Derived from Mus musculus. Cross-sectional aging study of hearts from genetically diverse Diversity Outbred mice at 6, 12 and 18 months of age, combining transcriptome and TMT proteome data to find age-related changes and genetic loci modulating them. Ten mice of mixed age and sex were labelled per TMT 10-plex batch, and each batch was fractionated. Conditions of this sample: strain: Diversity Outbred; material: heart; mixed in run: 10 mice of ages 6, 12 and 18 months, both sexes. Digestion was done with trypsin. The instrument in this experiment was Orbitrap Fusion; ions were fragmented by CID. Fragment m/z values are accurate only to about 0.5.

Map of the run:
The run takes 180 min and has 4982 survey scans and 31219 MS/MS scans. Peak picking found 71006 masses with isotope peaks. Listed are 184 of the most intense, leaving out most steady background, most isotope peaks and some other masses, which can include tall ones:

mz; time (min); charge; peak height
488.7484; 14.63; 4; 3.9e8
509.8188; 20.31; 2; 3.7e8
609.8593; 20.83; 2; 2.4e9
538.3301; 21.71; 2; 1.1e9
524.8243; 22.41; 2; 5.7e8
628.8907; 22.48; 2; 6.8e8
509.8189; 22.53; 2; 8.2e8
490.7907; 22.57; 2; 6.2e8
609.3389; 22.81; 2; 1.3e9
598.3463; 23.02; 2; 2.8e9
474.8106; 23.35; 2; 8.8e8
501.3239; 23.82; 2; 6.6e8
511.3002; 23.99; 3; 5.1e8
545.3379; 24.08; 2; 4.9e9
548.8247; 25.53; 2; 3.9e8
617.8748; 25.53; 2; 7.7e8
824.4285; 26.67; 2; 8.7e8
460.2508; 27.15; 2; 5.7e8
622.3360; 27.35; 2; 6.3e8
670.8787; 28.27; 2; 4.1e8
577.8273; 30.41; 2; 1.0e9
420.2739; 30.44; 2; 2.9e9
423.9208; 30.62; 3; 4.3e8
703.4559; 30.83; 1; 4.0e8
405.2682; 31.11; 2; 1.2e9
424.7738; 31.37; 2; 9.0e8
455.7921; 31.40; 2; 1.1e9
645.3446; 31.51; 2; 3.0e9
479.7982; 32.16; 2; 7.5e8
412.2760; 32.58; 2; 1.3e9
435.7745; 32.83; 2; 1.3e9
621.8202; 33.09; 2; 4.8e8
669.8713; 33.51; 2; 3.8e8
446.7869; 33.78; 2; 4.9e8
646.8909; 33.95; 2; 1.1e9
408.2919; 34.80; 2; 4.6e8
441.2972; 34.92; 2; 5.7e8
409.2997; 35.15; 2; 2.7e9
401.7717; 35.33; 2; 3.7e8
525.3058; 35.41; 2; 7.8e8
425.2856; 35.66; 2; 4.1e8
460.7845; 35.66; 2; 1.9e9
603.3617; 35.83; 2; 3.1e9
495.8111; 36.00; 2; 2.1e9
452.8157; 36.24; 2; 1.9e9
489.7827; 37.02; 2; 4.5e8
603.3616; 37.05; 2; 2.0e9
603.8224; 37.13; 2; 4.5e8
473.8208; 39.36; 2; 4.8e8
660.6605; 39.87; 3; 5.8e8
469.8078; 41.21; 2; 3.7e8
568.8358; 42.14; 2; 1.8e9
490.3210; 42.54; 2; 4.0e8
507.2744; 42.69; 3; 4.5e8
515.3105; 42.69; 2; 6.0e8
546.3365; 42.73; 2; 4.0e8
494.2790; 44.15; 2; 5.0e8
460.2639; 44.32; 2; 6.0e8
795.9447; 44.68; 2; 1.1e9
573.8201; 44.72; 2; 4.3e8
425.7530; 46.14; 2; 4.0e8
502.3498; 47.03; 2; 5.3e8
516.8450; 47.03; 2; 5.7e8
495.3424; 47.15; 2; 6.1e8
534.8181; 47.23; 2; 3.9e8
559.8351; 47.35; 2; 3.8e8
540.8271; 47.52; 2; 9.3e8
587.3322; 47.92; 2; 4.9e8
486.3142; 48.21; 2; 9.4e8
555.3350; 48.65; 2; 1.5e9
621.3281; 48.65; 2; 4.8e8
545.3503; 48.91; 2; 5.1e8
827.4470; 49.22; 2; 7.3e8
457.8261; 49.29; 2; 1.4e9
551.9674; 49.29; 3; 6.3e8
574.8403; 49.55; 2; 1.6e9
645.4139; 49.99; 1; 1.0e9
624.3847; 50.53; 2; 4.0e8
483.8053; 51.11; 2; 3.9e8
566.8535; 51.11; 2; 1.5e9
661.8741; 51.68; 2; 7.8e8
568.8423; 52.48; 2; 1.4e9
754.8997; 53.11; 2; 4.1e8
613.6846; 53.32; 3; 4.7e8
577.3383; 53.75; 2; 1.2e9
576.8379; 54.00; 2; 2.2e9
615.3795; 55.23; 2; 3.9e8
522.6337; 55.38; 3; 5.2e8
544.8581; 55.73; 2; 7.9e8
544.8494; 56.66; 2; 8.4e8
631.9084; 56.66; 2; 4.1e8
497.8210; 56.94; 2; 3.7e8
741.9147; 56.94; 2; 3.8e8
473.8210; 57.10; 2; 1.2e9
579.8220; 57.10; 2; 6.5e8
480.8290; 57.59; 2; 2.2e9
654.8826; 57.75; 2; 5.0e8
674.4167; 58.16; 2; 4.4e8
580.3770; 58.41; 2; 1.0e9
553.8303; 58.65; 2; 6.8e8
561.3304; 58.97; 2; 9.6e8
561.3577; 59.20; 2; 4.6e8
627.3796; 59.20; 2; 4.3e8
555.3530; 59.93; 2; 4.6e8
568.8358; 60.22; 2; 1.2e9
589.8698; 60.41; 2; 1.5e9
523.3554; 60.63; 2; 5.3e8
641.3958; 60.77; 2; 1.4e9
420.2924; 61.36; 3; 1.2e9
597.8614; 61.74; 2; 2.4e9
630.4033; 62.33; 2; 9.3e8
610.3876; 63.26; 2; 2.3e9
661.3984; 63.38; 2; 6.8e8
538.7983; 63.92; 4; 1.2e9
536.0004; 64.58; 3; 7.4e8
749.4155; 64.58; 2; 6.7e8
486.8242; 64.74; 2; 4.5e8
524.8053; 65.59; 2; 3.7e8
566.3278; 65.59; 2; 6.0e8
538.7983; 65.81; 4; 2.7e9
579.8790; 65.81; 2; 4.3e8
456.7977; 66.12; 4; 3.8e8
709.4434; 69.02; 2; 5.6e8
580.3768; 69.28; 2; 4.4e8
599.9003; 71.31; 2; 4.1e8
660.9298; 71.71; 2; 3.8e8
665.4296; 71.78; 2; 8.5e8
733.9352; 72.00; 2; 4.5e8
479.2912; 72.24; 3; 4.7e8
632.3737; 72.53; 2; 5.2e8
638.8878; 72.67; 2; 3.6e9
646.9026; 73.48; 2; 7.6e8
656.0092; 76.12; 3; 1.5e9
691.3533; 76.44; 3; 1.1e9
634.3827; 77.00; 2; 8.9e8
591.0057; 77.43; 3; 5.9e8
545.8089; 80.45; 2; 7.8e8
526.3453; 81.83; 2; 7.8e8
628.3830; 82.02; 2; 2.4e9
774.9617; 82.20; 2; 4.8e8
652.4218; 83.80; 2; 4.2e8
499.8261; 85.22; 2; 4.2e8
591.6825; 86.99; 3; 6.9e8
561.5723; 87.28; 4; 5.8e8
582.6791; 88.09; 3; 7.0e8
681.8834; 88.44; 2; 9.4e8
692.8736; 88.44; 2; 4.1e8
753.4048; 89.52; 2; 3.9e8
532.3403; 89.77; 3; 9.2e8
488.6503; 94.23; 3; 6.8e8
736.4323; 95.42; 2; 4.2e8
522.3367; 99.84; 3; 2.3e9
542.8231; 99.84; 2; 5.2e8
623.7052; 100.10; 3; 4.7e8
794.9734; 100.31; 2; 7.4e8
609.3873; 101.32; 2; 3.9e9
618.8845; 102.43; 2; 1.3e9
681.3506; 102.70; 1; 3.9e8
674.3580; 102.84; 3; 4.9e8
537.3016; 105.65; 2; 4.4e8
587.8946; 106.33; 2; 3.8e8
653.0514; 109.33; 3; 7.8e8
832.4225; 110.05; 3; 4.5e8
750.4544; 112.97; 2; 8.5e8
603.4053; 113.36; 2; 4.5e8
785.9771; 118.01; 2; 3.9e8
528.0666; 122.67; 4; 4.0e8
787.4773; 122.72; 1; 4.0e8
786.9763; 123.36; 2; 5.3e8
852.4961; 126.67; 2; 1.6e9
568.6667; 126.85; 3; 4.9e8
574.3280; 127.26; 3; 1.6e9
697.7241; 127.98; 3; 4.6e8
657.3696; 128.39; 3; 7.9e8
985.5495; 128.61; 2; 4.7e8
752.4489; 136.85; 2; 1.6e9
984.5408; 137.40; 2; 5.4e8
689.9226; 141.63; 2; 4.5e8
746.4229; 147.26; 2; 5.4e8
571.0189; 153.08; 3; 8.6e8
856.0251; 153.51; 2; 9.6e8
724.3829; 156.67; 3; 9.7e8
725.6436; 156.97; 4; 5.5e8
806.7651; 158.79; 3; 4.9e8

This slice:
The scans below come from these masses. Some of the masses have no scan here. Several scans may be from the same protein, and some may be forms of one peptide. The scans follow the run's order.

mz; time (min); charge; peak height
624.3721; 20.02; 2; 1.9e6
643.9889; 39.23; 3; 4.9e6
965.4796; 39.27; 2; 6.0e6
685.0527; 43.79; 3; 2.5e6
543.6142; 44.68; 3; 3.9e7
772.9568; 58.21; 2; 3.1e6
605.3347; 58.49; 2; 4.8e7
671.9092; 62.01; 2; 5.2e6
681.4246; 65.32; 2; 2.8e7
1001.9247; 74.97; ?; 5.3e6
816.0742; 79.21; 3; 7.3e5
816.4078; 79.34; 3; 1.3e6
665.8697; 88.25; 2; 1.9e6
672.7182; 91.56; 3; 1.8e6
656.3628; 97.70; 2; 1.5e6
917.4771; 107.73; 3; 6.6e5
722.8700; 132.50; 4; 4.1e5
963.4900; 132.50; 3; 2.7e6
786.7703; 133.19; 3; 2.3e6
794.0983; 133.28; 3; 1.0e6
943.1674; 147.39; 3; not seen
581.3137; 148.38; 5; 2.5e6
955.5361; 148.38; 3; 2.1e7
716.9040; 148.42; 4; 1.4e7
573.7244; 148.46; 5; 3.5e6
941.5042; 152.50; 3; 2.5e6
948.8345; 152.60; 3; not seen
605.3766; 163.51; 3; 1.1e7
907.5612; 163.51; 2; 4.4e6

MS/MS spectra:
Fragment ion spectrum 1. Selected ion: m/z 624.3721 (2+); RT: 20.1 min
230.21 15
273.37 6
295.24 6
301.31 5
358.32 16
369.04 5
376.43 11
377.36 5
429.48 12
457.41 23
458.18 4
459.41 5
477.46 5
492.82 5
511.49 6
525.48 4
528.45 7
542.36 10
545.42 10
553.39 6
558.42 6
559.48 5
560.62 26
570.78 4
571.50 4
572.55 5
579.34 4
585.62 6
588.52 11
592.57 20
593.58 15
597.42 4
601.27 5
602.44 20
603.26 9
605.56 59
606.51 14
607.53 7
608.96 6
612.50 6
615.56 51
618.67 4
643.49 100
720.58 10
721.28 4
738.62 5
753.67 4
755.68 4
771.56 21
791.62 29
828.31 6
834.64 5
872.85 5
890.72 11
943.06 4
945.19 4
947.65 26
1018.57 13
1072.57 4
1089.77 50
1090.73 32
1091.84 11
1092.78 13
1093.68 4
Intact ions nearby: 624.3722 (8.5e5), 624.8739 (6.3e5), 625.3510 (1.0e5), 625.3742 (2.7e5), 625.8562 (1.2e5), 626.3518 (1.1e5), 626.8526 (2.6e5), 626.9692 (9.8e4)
Leading candidate: [+229.1629]-AGVADQTK[+229.1629]
Posterior probability: 99%
Other candidates: nothing close
From: Electrogenic aspartate/glutamate antiporter SLC25A12, mitochondrial (Slc25a12, Q8BH59)
What each peak is: {"y1": 376.43, "y2": 477.46, "y3": 605.56, "y4": 720.58, "y5": 791.62, "y6": 890.72, "y7": 947.65, "b1": 301.31, "b2": 358.32, "b3": 457.41, "b4": 528.45, "b5": 643.49, "b6": 771.56, "y2-H2O": 459.41, "y3-NH3": 588.52, "b6-H2O": 753.67, "a1": 273.37, "a3": 429.48, "p-H2O++": 615.56, "y3 M+1": 606.51}

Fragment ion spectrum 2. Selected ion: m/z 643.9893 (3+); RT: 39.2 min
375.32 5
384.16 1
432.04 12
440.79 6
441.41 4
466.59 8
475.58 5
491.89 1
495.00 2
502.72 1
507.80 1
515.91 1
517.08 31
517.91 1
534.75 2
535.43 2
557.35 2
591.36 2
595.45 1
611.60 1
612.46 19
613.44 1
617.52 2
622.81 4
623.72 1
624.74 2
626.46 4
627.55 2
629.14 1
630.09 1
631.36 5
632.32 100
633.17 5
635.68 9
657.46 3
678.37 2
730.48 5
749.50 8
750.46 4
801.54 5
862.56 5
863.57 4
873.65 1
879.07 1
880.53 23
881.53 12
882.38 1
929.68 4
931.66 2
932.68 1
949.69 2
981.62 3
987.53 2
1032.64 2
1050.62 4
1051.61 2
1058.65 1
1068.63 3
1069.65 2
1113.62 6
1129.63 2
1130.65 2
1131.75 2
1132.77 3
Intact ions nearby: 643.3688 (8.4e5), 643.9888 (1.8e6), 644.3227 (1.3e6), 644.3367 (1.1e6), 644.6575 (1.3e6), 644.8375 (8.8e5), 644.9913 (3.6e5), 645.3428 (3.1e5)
Leading candidate: [+229.1629]-NNGYAISTPTSEQYR
Posterior probability: 99%
Other candidates: nothing close
From: 2-oxoisovalerate dehydrogenase subunit alpha, mitochondrial (Bckdha, P50136)
What each peak is: {"y7": 880.53, "y7++": 440.79, "y8": 981.62, "y9": 1068.63, "b4": 678.37, "b5": 749.50, "b6": 862.56, "b7++": 475.58, "b8": 1050.62, "b7-H2O++": 466.59, "b8-H2O++": 517.08, "y7-H2O++ or b6++": 432.04, "b5 M+1": 750.46, "y7 M+1": 881.53, "b8 M+1": 1051.61, "y9 M+1": 1069.65}

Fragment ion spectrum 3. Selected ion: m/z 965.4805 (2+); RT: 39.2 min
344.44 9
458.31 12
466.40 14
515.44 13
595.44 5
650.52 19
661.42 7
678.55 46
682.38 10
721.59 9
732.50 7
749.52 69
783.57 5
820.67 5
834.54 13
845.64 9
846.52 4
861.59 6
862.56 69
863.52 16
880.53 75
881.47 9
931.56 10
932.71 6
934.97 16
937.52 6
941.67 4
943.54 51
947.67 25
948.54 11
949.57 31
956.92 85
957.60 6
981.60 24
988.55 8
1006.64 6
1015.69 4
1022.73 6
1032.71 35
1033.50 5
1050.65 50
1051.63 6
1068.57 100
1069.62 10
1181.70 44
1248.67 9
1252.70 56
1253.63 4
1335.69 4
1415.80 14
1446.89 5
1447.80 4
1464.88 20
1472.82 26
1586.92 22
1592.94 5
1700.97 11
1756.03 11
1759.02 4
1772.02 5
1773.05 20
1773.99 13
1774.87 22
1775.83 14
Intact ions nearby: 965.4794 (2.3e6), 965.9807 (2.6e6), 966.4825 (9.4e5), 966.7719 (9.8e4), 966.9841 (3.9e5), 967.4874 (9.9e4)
The same neutral mass as scan 2, at another charge and at about the same time. Recurring here: that scan's b4, b5, b6, b8, y7, y8 and y9.
Leading candidate: [+229.1629]-NNGYAISTPTSEQYR
Posterior probability: 99%
Other candidates: nothing close
From: 2-oxoisovalerate dehydrogenase subunit alpha, mitochondrial (Bckdha, P50136)
What each peak is: {"y3": 466.40, "y4": 595.44, "y5": 682.38, "y6": 783.57, "y7": 880.53, "y8": 981.60, "y9": 1068.57, "y10": 1181.70, "y11": 1252.70, "y12": 1415.80, "y13": 1472.82, "y14": 1586.92, "b1": 344.44, "b2": 458.31, "b3": 515.44, "b4": 678.55, "b5": 749.52, "b6": 862.56, "b7": 949.57, "b8": 1050.65, "b10": 1248.67, "b11": 1335.69, "b12": 1464.88, "b13": 1592.94, "b14": 1756.03, "b4-NH3": 661.42, "b5-NH3": 732.50, "b6-NH3": 845.64, "b7-H2O": 931.56, "b8-H2O": 1032.71, "b12-H2O": 1446.89, "a4": 650.52, "a5": 721.59, "a6": 834.54, "a8": 1022.73, "p-H2O++": 956.92, "b6-NH3 M+1": 846.52, "y7 M+1": 881.47, "y9 M+1": 1069.62, "y11 M+1": 1253.63}

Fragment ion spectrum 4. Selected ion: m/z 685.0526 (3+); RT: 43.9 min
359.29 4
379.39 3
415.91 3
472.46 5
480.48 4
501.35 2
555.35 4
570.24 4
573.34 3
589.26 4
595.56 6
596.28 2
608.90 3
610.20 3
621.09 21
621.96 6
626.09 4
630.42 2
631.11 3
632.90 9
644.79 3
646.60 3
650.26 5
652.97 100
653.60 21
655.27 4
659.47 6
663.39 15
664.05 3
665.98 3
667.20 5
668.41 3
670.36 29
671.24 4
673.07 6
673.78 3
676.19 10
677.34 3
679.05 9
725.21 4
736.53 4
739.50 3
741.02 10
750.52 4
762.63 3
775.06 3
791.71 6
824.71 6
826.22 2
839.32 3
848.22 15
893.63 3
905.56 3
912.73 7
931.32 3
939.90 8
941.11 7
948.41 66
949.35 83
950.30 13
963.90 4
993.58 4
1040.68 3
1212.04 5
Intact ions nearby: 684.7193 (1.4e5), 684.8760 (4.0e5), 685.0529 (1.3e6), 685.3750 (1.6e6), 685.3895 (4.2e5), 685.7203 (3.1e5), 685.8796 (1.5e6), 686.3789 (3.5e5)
Leading candidate: no reliable match

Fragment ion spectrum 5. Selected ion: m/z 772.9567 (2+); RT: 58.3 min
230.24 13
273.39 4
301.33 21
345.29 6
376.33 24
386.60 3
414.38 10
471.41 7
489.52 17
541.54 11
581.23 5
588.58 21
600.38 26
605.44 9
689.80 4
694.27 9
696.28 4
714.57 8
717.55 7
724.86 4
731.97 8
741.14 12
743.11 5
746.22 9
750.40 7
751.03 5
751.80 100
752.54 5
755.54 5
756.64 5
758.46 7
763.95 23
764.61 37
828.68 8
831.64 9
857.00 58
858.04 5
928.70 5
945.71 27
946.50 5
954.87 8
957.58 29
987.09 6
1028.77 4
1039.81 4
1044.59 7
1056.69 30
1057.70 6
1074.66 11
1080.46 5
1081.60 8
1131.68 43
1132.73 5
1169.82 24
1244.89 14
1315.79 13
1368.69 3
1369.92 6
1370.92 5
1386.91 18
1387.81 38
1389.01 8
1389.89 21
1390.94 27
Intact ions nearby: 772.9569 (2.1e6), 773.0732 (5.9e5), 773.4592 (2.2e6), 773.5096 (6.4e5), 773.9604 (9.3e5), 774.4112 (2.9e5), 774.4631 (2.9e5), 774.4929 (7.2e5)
Leading candidate: [+229.1629]-ALGENNEVLK[+229.1629]
Posterior probability: 99%
Other candidates: nothing close
From: Aspartate aminotransferase, mitochondrial (Got2, P05202)
What each peak is: {"y1": 376.33, "y2": 489.52, "y3": 588.58, "y4": 717.55, "y5": 831.64, "y6": 945.71, "y7": 1074.66, "y8": 1131.68, "y9": 1244.89, "b1": 301.33, "b2": 414.38, "b3": 471.41, "b4": 600.38, "b5": 714.57, "b6": 828.68, "b7": 957.58, "b8": 1056.69, "b9": 1169.82, "y6-NH3": 928.70, "a1": 273.39, "p-H2O++": 763.95, "y8 M+1": 1132.73}

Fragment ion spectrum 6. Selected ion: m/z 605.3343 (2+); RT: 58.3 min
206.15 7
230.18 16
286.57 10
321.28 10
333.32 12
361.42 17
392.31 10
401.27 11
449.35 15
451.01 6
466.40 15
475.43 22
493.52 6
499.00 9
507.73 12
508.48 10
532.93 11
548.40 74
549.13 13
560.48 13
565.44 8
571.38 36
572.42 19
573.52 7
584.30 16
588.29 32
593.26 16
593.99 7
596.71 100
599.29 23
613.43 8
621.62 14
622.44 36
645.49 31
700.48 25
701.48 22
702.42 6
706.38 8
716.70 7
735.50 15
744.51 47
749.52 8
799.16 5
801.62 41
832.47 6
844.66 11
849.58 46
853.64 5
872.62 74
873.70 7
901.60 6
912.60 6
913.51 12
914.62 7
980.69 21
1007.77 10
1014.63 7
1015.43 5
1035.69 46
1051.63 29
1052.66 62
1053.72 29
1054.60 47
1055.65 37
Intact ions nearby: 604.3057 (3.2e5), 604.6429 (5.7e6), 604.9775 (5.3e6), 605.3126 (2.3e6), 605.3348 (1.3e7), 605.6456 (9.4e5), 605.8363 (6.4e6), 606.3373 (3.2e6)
Leading candidate: [+229.1629]-MNLGVGAYR
Posterior probability: 99%
Other candidates: nothing close
From: Aspartate aminotransferase, mitochondrial (Got2, P05202)
What each peak is: {"y4": 466.40, "y5": 565.44, "y6": 622.44, "y7": 735.50, "y8": 849.58, "b1": 361.42, "b2": 475.43, "b4": 645.49, "b5": 744.51, "b6": 801.62, "b7": 872.62, "b8": 1035.69, "y2-NH3": 321.28, "y3-NH3": 392.31, "y4-NH3": 449.35, "y5-NH3": 548.40, "y8-NH3": 832.47, "b3-NH3": 571.38, "a1": 333.32, "a3": 560.48, "a7": 844.66, "p-H2O++": 596.71, "b7 M+1": 873.70}

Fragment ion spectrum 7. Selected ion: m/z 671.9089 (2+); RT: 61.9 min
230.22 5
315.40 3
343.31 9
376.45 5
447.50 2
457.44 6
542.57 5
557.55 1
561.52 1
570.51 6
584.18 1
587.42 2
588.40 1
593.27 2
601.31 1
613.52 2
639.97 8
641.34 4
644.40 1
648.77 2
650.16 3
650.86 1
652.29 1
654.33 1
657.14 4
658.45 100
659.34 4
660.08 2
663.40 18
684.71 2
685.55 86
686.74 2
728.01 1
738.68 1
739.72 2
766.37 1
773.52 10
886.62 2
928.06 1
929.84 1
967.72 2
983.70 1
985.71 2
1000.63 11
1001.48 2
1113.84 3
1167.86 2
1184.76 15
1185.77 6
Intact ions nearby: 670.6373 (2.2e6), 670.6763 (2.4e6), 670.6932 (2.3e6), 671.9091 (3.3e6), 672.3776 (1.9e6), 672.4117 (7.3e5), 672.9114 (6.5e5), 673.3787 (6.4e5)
Leading candidate: [+229.1629]-INIDPNAK[+229.1629]
Posterior probability: 99%
Other candidates: nothing close
From: Protein NDRG2 (Ndrg2, Q9QYG0)
What each peak is: {"y1": 376.45, "y2": 447.50, "y4": 658.45, "y5": 773.52, "y6": 886.62, "y7": 1000.63, "b1": 343.31, "b2": 457.44, "b3": 570.51, "b4": 685.55, "b7": 967.72, "a1": 315.40, "a3": 542.57, "y4 M+1": 659.34, "b4 M+1": 686.74, "y7 M+1": 1001.48}

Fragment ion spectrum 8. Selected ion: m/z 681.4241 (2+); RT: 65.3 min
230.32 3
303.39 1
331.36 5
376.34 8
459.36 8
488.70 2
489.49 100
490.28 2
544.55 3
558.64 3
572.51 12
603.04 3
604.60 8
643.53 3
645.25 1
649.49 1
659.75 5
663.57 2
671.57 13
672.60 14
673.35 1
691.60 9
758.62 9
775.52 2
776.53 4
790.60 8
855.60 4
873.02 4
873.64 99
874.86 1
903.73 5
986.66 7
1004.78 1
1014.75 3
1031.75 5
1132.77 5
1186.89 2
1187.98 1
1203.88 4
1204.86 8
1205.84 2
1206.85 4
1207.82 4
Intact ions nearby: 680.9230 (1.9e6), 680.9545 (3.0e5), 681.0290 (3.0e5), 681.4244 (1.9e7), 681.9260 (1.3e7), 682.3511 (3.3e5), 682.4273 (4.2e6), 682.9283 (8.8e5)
Leading candidate: [+229.1629]-TQLVSN[+0.9840]LK[+229.1629]
Posterior probability: 99%
Other candidates: nothing close
From: Aspartate aminotransferase, mitochondrial (Got2, P05202)
What each peak is: {"y1": 376.34, "y2": 489.49, "y3": 604.60, "y4": 691.60, "y5": 790.60, "y6": 903.73, "y7": 1031.75, "b1": 331.36, "b2": 459.36, "b3": 572.51, "b4": 671.57, "b5": 758.62, "b6": 873.64, "b7": 986.66, "y7-NH3": 1014.75, "b6-H2O": 855.60, "a1": 303.39, "a3": 544.55, "a4": 643.53, "p-H2O++": 672.60}

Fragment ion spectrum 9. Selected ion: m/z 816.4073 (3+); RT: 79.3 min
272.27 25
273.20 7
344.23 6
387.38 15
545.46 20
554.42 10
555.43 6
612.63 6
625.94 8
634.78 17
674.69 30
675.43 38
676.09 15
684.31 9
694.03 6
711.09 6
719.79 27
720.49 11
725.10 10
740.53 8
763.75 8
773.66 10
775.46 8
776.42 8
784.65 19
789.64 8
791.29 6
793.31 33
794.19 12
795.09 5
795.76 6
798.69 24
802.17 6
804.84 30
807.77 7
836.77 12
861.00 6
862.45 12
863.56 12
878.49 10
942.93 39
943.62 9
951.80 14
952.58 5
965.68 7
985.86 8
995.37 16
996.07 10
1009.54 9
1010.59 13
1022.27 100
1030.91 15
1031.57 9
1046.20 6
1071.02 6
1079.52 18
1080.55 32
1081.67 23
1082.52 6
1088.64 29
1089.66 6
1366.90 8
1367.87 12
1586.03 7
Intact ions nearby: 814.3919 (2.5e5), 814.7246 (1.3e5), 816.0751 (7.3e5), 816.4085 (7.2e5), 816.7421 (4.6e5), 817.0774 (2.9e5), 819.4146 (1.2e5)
Leading candidate: [+229.1629]-NPLGEGPASN[+0.9840]TVAFSTESADPR
Posterior probability: 50%
Other candidates: [+229.1629]-N[+0.9840]PLGEGPASNTVAFSTESADPR - 35%
From: ABI family member 3 binding protein (Abi3bp, A0A338P6S8)
What each peak is, assuming the first: {"y2": 272.27, "y3": 387.38, "y5": 545.46, "y7": 775.46, "y8": 862.45, "y9": 1009.54, "y10": 1080.55, "b1": 344.23, "b3": 554.42, "b5": 740.53, "b8": 965.68, "b11++": 634.78, "b12": 1367.87, "b12++": 684.31, "b14": 1586.03, "b14++": 793.31, "b20++": 1088.64, "b11-H2O++": 625.94, "b12-H2O++": 675.43, "b13-H2O++": 711.09, "b14-H2O++": 784.65, "b16-H2O++": 878.49, "b17-H2O++": 942.93, "b19-H2O++": 1022.27, "y10 M+1": 1081.67}

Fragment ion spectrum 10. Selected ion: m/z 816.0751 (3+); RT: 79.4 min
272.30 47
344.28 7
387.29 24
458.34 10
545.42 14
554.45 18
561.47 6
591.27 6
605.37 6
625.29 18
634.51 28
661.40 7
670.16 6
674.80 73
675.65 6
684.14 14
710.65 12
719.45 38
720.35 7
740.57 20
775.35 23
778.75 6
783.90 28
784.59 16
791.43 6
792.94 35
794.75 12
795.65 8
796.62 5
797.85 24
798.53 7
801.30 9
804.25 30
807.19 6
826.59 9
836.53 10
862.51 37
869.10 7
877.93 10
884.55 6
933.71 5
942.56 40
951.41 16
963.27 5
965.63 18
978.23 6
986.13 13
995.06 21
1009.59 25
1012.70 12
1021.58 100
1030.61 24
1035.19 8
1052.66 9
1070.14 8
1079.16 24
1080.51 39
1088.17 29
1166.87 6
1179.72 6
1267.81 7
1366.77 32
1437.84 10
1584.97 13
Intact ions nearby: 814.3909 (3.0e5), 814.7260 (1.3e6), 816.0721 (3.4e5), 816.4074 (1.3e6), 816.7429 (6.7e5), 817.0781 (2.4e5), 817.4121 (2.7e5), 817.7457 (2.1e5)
Leading candidate: [+229.1629]-NPLGEGPASNTVAFSTESADPR
Posterior probability: 99%
Other candidates: nothing close
From: ABI family member 3 binding protein (Abi3bp, A0A338P6S8)
What each peak is: {"y2": 272.30, "y3": 387.29, "y4": 458.34, "y5": 545.42, "y7": 775.35, "y8": 862.51, "y9": 1009.59, "y10": 1080.51, "y11": 1179.72, "b1": 344.28, "b3": 554.45, "b5": 740.57, "b8": 965.63, "b9": 1052.66, "b10": 1166.87, "b11": 1267.81, "b11++": 634.51, "b12": 1366.77, "b12++": 684.14, "b13": 1437.84, "b13++": 719.45, "b14": 1584.97, "b14++": 792.94, "b15++": 836.53, "b17++": 951.41, "b19++": 1030.61, "b20++": 1088.17, "b12-H2O++": 674.80, "b13-H2O++": 710.65, "b17-H2O++": 942.56, "b18-H2O++": 986.13, "b19-H2O++": 1021.58, "b20-H2O++": 1079.16}

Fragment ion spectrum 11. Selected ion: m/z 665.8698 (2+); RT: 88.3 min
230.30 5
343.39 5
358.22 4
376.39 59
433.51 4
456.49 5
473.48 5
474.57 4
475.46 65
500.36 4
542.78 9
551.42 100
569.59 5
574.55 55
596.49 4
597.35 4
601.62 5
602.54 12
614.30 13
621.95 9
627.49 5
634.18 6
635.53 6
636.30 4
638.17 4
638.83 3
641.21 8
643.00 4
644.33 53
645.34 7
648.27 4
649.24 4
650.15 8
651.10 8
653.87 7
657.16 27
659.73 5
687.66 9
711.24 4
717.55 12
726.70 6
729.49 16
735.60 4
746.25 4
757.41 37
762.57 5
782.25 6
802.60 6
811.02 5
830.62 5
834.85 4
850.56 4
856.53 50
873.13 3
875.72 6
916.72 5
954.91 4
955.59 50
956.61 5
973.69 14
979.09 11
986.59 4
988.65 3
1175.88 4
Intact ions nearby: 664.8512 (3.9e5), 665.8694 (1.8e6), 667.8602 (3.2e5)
Leading candidate: [+229.1629]-DALDIVYHR
Posterior probability: 85%
Other candidates: nothing close
From: Nebulin (Neb, A0A571BF58)
What each peak is: {"y3": 475.46, "y4": 574.55, "y5": 687.66, "y6": 802.60, "y8": 986.59, "b4": 644.33, "b5": 757.41, "b6": 856.53, "a5": 729.49, "p-H2O++": 657.16, "b4 M+1": 645.34}

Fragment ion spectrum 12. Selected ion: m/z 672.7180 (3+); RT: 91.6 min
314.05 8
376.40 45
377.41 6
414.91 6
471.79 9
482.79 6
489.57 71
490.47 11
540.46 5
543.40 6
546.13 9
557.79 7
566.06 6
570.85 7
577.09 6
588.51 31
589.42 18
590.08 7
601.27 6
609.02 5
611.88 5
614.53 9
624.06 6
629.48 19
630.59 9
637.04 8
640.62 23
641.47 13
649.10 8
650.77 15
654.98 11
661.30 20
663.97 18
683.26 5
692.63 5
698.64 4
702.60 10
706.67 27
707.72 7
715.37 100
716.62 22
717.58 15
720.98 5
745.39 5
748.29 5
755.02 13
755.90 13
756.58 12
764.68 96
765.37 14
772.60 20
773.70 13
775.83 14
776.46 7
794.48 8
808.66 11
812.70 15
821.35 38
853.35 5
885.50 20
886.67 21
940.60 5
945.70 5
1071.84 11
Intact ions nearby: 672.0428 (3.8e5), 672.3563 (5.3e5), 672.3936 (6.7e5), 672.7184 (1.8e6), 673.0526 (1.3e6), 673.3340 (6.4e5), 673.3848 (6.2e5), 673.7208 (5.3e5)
Against scan 5, this peptide measures about 471.23 Da heavier. Shared peaks include that scan's y1, y2 and y6. Shifted by that mass: scan 5's b1 to 772.60 (b6 here), b2 to 885.50 (b7 here), b4 to 1071.84 (b9 here).
Leading candidate: [+229.1629]-ASAELALGENNEVLK[+229.1629]
Posterior probability: 99%
Other candidates: nothing close
From: Aspartate aminotransferase, mitochondrial (Got2, P05202)
What each peak is: {"y1": 376.40, "y2": 489.57, "y6": 945.70, "b6": 772.60, "b7": 885.50, "b8++": 471.79, "b9": 1071.84, "b11++": 650.77, "b13++": 764.68, "b14++": 821.35, "y3 or b4": 588.51, "y1 M+1": 377.41, "y2 M+1": 490.47, "b6 M+1": 773.70}

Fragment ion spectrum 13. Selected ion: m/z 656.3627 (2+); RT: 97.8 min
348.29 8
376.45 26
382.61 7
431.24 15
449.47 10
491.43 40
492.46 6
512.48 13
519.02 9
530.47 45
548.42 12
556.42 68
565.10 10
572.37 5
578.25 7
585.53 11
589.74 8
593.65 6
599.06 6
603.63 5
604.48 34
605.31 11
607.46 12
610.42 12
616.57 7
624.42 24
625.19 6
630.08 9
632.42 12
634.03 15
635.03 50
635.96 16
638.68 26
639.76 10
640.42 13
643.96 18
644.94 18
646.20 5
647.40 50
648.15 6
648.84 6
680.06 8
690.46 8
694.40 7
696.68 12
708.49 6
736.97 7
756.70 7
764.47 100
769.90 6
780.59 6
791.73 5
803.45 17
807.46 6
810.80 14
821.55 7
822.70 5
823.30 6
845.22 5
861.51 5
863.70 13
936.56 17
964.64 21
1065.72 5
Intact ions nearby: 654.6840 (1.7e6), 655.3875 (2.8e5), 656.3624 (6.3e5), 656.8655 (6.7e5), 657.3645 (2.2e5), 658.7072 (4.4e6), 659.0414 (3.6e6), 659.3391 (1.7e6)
Leading candidate: SIFTVC[+57.0215]LDK[+229.1629]
Posterior probability: 99%
Other candidates: nothing close
From: Carnitine O-acetyltransferase (Crat, P47934)
What each peak is: {"y1": 376.45, "y2": 491.43, "y3": 604.48, "y4": 764.47, "y5": 863.70, "y6": 964.64, "y7++": 556.42, "b3": 348.29, "b4": 449.47, "b5": 548.42, "b6": 708.49, "b7": 821.55, "b8": 936.56, "b4-H2O": 431.24, "b5-H2O": 530.47, "b6-H2O": 690.46, "b7-H2O": 803.45, "p-H2O++": 647.40, "y2 M+1": 492.46, "y3 M+1": 605.31}

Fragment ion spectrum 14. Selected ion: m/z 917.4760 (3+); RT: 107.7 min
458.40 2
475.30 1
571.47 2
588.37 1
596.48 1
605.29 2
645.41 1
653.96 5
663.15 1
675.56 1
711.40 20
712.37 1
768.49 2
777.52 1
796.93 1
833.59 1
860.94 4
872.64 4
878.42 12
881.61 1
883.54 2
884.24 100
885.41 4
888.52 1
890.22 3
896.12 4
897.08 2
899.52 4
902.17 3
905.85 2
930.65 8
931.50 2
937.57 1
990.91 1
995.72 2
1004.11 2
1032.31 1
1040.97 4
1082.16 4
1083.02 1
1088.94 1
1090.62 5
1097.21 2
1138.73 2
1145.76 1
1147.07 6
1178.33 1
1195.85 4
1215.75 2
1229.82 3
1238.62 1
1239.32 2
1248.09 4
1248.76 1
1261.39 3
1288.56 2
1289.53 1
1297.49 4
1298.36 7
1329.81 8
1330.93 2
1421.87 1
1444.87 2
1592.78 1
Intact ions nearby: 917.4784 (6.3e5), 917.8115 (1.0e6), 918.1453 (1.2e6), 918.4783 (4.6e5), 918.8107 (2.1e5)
Leading candidate: [+229.1629]-MNLGVGAYRDDNGK[+100.0160]PYVLPSVR
Posterior probability: 85%
Other candidates: nothing close
From: Aspartate aminotransferase, mitochondrial (Got2, P05202)
What each peak is: {"y8": 930.65, "y11": 1329.81, "y17++": 1004.11, "b7": 872.64, "b10++": 653.96, "b11++": 711.40, "b16++": 1040.97, "b17++": 1090.62, "b18++": 1147.07, "b20++": 1239.32, "b14-H2O++": 902.17, "y8 M+1": 931.50, "y11 M+1": 1330.93}

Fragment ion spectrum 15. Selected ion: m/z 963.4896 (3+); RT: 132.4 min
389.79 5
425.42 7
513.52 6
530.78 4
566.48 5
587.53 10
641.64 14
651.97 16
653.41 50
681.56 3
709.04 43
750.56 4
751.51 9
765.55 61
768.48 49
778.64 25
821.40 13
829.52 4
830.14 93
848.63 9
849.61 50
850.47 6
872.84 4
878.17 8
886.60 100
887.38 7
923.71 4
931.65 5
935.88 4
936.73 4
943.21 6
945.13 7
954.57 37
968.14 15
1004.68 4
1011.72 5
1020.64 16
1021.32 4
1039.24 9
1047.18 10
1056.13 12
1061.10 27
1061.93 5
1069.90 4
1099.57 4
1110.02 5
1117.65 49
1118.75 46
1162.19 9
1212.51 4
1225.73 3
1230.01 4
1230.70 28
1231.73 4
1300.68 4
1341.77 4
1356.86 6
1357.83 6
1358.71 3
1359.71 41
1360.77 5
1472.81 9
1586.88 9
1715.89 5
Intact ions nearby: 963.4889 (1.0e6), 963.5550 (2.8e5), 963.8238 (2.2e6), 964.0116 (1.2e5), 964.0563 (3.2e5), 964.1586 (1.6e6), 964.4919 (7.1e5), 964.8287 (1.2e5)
Leading candidate: [+229.1629]-GIIQHAPNLENIELYWN[+0.9840]SYNNR
Posterior probability: 98%
Other candidates: nothing close
From: Protein NDRG2 (Ndrg2, Q9QYG0)
What each peak is: {"y4": 566.48, "y5": 653.41, "y6": 768.48, "y7": 954.57, "y8": 1117.65, "y9": 1230.70, "y10": 1359.71, "y11": 1472.81, "y12": 1586.88, "y13": 1715.89, "y16++": 1020.64, "y17++": 1056.13, "b3": 513.52, "b4": 641.64, "b5": 778.64, "b5++": 389.79, "b6": 849.61, "b6++": 425.42, "b9++": 587.53, "b10++": 651.97, "b11++": 709.04, "b12++": 765.55, "b13++": 830.14, "b14++": 886.60, "b15++": 968.14, "b16++": 1061.10, "b18++": 1162.19, "b21++": 1357.83, "y6-NH3": 751.51, "y8-H2O": 1099.57, "y10-H2O": 1341.77, "y16-H2O++": 1011.72, "y17-H2O++": 1047.18, "b13-H2O++ or b13-NH3++": 821.40, "b6 M+1": 850.47, "y9 M+1": 1231.73, "y10 M+1": 1360.77}

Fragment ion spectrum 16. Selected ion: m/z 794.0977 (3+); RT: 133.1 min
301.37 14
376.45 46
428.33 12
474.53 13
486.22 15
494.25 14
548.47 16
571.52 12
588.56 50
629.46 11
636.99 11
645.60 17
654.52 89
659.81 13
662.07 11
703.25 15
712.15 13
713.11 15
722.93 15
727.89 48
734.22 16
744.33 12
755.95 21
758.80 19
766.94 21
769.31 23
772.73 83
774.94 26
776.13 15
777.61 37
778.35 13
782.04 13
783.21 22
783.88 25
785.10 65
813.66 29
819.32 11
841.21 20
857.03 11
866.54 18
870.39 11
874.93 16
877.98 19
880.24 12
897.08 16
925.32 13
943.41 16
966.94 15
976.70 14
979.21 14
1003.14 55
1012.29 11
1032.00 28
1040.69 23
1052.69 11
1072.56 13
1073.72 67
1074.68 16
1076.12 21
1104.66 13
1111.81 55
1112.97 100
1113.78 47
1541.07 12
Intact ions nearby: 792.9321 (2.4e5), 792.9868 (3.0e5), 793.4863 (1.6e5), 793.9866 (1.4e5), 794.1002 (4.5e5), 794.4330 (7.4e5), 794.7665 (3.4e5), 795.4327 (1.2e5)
Leading candidate: unknown

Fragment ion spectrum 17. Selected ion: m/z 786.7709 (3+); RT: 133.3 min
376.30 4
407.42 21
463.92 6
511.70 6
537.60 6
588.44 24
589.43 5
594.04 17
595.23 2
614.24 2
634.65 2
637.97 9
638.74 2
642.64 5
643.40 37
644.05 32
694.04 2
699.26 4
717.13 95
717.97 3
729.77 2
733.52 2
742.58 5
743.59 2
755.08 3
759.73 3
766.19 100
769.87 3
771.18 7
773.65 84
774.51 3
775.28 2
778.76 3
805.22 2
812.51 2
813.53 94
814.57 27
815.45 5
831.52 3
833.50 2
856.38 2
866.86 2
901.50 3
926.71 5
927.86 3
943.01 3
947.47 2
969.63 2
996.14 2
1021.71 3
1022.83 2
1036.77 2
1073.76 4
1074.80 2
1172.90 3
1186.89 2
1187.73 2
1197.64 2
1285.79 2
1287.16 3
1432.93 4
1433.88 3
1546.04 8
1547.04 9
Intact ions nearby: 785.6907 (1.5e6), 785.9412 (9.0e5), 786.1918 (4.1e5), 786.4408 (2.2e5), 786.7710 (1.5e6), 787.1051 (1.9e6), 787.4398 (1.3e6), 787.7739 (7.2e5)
Leading candidate: [+229.1629]-AQGLTEEDIVFLPQPDK[+229.1629]
Posterior probability: 90%
Other candidates: nothing close
From: Prostaglandin-H2 D-isomerase (Ptgds, O09114)
What each peak is: {"y1": 376.30, "y3": 588.44, "y5": 813.53, "y5++": 407.42, "y6": 926.71, "y6++": 463.92, "y8": 1172.90, "b9": 1186.89, "b9++": 594.04, "b11": 1432.93, "b11++": 717.13, "b12": 1546.04, "b12++": 773.65, "b10++ or y9++": 643.40, "y3 M+1": 589.43, "y5 M+1": 814.57, "y6 M+1": 927.86, "b11 M+1": 1433.88, "b12 M+1": 1547.04}

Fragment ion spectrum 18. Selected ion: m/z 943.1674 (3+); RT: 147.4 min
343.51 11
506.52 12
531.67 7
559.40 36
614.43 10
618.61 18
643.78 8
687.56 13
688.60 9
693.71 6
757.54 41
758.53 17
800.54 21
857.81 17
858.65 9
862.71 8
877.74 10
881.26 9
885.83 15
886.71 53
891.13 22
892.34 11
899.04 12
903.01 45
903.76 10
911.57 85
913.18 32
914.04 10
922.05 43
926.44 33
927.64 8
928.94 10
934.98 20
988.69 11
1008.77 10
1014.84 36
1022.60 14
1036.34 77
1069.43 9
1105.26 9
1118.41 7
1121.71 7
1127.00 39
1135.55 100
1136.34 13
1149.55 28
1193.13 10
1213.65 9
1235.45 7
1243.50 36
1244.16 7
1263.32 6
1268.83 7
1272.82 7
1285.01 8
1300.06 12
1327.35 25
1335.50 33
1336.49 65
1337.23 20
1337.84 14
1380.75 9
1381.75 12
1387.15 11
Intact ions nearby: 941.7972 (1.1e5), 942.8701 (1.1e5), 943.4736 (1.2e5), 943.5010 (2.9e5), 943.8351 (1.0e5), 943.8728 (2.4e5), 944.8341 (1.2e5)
Leading candidate: [+229.1629]-ITDQIGMFC[+57.0215]FTGLK[+229.1629]PEQVER
Posterior probability: 99%
Other candidates: nothing close
From: Aspartate aminotransferase, mitochondrial (Got2, P05202)
What each peak is: {"y6": 757.54, "y9": 1285.01, "y10++": 693.71, "y15++": 1014.84, "y19++": 1243.50, "b3": 559.40, "b4": 687.56, "b5": 800.54, "b7": 988.69, "b14++": 1036.34, "b16++": 1149.55, "b19++": 1327.35, "y8++ or y13+++": 614.43, "b8 or y17++": 1135.55, "y6 M+1": 758.53}

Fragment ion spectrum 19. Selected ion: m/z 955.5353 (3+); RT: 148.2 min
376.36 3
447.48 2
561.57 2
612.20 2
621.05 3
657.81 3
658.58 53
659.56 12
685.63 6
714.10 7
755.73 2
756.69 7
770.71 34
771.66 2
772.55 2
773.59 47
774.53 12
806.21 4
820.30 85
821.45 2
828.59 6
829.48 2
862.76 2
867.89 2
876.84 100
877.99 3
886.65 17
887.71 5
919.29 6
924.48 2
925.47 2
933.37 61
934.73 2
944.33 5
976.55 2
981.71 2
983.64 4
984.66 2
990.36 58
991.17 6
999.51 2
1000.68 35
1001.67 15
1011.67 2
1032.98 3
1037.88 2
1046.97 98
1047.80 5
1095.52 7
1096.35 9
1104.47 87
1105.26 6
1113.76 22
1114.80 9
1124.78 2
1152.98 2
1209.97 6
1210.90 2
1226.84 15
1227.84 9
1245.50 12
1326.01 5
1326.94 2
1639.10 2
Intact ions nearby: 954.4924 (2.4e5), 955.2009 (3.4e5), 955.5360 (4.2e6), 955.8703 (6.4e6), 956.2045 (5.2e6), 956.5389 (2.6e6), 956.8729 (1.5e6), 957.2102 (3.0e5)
Against scan 7, the neutral mass is about 1521.78 Da heavier. Recurring here: that scan's y1, y4, y5, y6 and y7.
Leading candidate: [+229.1629]-YALNHPDTVEGLVLINIDPNAK[+229.1629]
Posterior probability: 99%
Other candidates: nothing close
From: Protein NDRG2 (Ndrg2, Q9QYG0)
What each peak is: {"y1": 376.36, "y4": 658.58, "y5": 773.59, "y6": 886.65, "y7": 1000.68, "y8": 1113.76, "y9": 1226.84, "y10": 1326.01, "y14++": 862.76, "b5": 828.59, "b9++": 621.05, "b10++": 685.63, "b11++": 714.10, "b12++": 770.71, "b13": 1639.10, "b13++": 820.30, "b14++": 876.84, "b15++": 933.37, "b16++": 990.36, "b17++": 1046.97, "b18++": 1104.47, "b19++": 1152.98, "b20++": 1209.97, "b21++": 1245.50, "y7-NH3": 983.64, "y4 M+1": 659.56, "y5 M+1": 774.53, "b5 M+1": 829.48, "y6 M+1": 887.71, "y7-NH3 M+1": 984.66, "y7 M+1": 1001.67, "y8 M+1": 1114.80, "y9 M+1": 1227.84, "y10 M+1": 1326.94}

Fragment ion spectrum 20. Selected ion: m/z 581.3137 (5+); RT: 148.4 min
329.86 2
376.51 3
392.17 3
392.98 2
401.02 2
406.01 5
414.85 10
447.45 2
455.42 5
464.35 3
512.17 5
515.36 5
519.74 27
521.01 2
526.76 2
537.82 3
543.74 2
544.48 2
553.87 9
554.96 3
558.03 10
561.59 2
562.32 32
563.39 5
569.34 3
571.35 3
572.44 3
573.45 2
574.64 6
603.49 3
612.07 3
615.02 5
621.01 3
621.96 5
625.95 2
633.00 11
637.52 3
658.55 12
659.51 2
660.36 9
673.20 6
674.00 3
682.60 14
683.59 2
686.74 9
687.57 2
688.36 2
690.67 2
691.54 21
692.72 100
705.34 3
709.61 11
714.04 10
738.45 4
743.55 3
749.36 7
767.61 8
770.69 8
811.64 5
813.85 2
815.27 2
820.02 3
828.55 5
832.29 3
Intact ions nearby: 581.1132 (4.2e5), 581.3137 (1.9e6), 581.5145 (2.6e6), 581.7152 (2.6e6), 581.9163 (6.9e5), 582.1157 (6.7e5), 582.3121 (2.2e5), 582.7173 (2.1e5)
Against scan 19, this peptide measures about 37.95 Da heavier. The peaks in common include that scan's b5, b11++, y1 and y4.
Leading candidate: [+229.1629]-YALNHPDTVEGLVLINIDPNAK[+229.1629] with a calcium ion in place of two protons (+37.947 Da) (unlocalised)
Posterior probability: 90%
Other candidates: nothing close
From: Protein NDRG2 (Ndrg2, Q9QYG0)
What each peak is: {"y1": 376.51, "y2": 447.45, "y3": 561.59, "y4": 658.55, "y9++": 633.00, "y10++": 682.60, "y12++": 767.61, "b2": 464.35, "b4": 691.54, "b5": 828.55, "b5++": 414.85, "b11++": 714.04, "y4 M+1": 659.51}

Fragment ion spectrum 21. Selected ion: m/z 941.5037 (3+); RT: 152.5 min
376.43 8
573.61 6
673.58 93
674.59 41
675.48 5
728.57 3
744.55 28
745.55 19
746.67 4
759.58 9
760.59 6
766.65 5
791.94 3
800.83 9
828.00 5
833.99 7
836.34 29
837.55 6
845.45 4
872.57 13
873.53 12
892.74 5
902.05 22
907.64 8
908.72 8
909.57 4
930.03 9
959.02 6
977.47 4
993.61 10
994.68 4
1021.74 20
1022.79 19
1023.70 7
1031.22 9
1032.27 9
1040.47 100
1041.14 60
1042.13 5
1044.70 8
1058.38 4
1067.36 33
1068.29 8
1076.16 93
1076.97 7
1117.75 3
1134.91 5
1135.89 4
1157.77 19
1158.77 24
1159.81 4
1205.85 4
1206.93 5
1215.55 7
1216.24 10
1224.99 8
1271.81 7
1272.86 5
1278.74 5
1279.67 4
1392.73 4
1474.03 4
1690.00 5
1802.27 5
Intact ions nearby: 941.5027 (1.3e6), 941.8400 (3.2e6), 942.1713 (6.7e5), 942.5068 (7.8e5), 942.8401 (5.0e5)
Leading candidate: [+229.1629]-TLEWIGDINSDGSAINYAPSIK[+229.1629]
Posterior probability: 99%
Other candidates: nothing close
From: Immunoglobulin heavy variable 11-1 (Ighv11-1, A0A075B5R6)
What each peak is: {"y1": 376.43, "y4": 673.58, "y5": 744.55, "y6": 907.64, "y7": 1021.74, "y8": 1134.91, "y9": 1205.85, "b3": 573.61, "b4": 759.58, "b5": 872.57, "b7": 1044.70, "b8": 1157.77, "b9": 1271.81, "b17++": 1040.47, "y8-NH3": 1117.75, "b11-H2O++": 728.57, "b15-H2O++": 892.74, "b17-H2O++": 1031.22, "b20-H2O++": 1158.77, "y4 M+1": 674.59, "y8 M+1": 1135.89, "b9 M+1": 1272.86}

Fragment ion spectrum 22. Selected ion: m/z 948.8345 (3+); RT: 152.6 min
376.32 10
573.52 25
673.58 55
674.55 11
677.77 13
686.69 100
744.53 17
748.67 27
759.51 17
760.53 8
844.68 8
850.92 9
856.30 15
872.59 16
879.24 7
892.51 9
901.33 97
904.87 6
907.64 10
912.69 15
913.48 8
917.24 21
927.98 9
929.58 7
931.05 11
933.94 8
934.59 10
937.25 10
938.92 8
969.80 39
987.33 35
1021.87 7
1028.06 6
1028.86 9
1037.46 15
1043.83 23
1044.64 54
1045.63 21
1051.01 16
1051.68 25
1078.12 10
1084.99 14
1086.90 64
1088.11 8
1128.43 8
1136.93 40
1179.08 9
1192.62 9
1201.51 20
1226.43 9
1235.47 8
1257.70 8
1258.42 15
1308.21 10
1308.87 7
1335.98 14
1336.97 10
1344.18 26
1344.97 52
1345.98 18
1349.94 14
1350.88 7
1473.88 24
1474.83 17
Compared with scan 21, this peptide measures about 21.99 Da heavier. Recurring here: that scan's b3, b4, b5, b7, y1, y4, y5 and y6. Moved by the same mass, divided by the ion's charge: that scan's b17++ to 1051.01.
Leading candidate: [+229.1629]-TLEWIGDINSDGSAINYAPSIK[+229.1629] + a sodium ion in place of a proton (+21.982 Da) (site open)
Posterior probability: 90%
Other candidates: nothing close
From: Immunoglobulin heavy variable 11-1 (Ighv11-1, A0A075B5R6)
What each peak is: {"y1": 376.32, "y4": 673.58, "y5": 744.53, "y6": 907.64, "y11": 1349.94, "y14++": 844.68, "y15++": 901.33, "y17++": 987.33, "y18++": 1043.83, "y19++": 1136.93, "y20++": 1201.51, "y21++": 1257.70, "b3": 573.52, "b4": 759.51, "b5": 872.59, "b6": 929.58, "b7": 1044.64, "b11++": 748.67, "b14++": 856.30, "b15++": 912.69, "b16++": 969.80, "b17++": 1051.01, "b18++": 1086.90, "b21++": 1235.47, "y4 M+1": 674.55, "b4 M+1": 760.53, "b7 M+1": 1045.63, "y11 M+1": 1350.88}

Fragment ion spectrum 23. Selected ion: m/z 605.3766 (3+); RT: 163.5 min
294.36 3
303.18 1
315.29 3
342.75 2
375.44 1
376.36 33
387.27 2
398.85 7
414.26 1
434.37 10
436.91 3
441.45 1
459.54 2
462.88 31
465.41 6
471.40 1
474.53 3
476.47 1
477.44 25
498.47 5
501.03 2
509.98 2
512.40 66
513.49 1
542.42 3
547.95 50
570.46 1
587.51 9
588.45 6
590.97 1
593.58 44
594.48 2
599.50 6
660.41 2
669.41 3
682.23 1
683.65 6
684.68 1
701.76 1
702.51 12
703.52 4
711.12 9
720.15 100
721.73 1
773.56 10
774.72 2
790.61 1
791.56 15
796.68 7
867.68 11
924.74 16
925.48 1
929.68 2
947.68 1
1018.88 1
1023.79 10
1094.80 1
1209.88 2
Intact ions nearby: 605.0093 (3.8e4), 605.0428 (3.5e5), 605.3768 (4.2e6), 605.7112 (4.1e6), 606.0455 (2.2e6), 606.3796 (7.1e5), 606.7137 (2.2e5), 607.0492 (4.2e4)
Compared with scan 1, this peptide measures about 566.38 Da heavier. The peaks in common include scan 1's y1, y2, y5 and y7. Shifted by that mass: that scan's b1 to 867.68 (b6 here), b2 to 924.74 (b7 here), b3 to 1023.79 (b8 here), b4 to 1094.80 (b9 here), b5 to 1209.88 (b10 here).
Leading candidate: [+229.1629]-IVQLLAGVADQTK[+229.1629]
Posterior probability: 99%
Other candidates: nothing close
From: Electrogenic aspartate/glutamate antiporter SLC25A12, mitochondrial (Slc25a12, Q8BH59)
What each peak is: {"y1": 376.36, "y2": 477.44, "y5": 791.56, "y7": 947.68, "y7++": 474.53, "b4": 683.65, "b5": 796.68, "b5++": 398.85, "b6": 867.68, "b6++": 434.37, "b7": 924.74, "b7++": 462.88, "b8": 1023.79, "b8++": 512.40, "b9": 1094.80, "b9++": 547.95, "b10": 1209.88, "b11++": 669.41, "b12++": 720.15, "y3-H2O": 587.51, "y4-H2O": 702.51, "y5-H2O": 773.56, "y6-H2O++": 436.91, "y7-H2O++": 465.41, "y8-H2O++": 501.03, "b12-H2O++": 711.12, "a1": 315.29, "a3": 542.42, "p-H2O+++": 599.50, "b4 M+1": 684.68, "y5-H2O M+1": 774.72}

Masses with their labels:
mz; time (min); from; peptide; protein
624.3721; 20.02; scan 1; [+229.1629]-AGVADQTK[+229.1629]; Slc25a12
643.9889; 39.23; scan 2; [+229.1629]-NNGYAISTPTSEQYR; Bckdha
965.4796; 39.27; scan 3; [+229.1629]-NNGYAISTPTSEQYR; Bckdha
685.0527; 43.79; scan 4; unlabelled; -
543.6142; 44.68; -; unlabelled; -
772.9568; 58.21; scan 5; [+229.1629]-ALGENNEVLK[+229.1629]; Got2
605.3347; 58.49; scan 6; [+229.1629]-MNLGVGAYR; Got2
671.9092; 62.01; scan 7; [+229.1629]-INIDPNAK[+229.1629]; Ndrg2
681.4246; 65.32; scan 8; [+229.1629]-TQLVSN[+0.9840]LK[+229.1629]; Got2
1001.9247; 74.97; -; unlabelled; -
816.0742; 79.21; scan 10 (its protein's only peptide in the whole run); [+229.1629]-NPLGEGPASNTVAFSTESADPR; Abi3bp (rests on one peptide)
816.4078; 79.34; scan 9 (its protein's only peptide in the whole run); [+229.1629]-NPLGEGPASN[+0.9840]TVAFSTESADPR (uncertain); Abi3bp (rests on one peptide)
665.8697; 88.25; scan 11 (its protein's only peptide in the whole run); [+229.1629]-DALDIVYHR; Neb (rests on one peptide)
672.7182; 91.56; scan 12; [+229.1629]-ASAELALGENNEVLK[+229.1629]; Got2
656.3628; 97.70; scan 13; SIFTVC[+57.0215]LDK[+229.1629]; Crat
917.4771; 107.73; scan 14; [+229.1629]-MNLGVGAYRDDNGK[+100.0160]PYVLPSVR; Got2
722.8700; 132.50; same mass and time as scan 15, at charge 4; [+229.1629]-GIIQHAPNLENIELYWN[+0.9840]SYNNR; Ndrg2
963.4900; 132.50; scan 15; [+229.1629]-GIIQHAPNLENIELYWN[+0.9840]SYNNR; Ndrg2
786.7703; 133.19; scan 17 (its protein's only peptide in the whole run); [+229.1629]-AQGLTEEDIVFLPQPDK[+229.1629]; Ptgds (rests on one peptide)
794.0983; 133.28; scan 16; unlabelled; -
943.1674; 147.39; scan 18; [+229.1629]-ITDQIGMFC[+57.0215]FTGLK[+229.1629]PEQVER; Got2
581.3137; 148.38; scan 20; [+229.1629]-YALNHPDTVEGLVLINIDPNAK[+229.1629] and a calcium ion in place of two protons (+37.947 Da), position not fixed by the fragments; Ndrg2
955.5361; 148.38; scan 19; [+229.1629]-YALNHPDTVEGLVLINIDPNAK[+229.1629]; Ndrg2
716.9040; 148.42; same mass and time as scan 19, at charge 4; [+229.1629]-YALNHPDTVEGLVLINIDPNAK[+229.1629]; Ndrg2
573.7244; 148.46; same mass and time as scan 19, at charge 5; [+229.1629]-YALNHPDTVEGLVLINIDPNAK[+229.1629]; Ndrg2
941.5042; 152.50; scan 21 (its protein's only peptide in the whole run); [+229.1629]-TLEWIGDINSDGSAINYAPSIK[+229.1629]; Ighv11-1 (rests on one peptide)
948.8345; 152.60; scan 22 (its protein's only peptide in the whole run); [+229.1629]-TLEWIGDINSDGSAINYAPSIK[+229.1629], carrying a sodium ion in place of a proton (+21.982 Da) at an undetermined site; Ighv11-1 (rests on one peptide)
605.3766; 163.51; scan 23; [+229.1629]-IVQLLAGVADQTK[+229.1629]; Slc25a12
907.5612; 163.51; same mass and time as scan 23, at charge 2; [+229.1629]-IVQLLAGVADQTK[+229.1629]; Slc25a12

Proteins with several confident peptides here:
- Scans 1 and 23: 2 peptides of Electrogenic aspartate/glutamate antiporter SLC25A12, mitochondrial (Slc25a12, Q8BH59). These scans cover residues 56-68 of its 677 residues.
- Scans 5, 6, 8, 12, 14 and 18: 6 peptides of Aspartate aminotransferase, mitochondrial (Got2, P05202). These scans cover residues 60-81, 108-122, 356-363 and 374-393 of its 430 residues.
- Scans 7, 15, 19 and 20: 3 peptides of Protein NDRG2 (Ndrg2, Q9QYG0). These scans cover residues 155-176 and 219-240 of its 371 residues.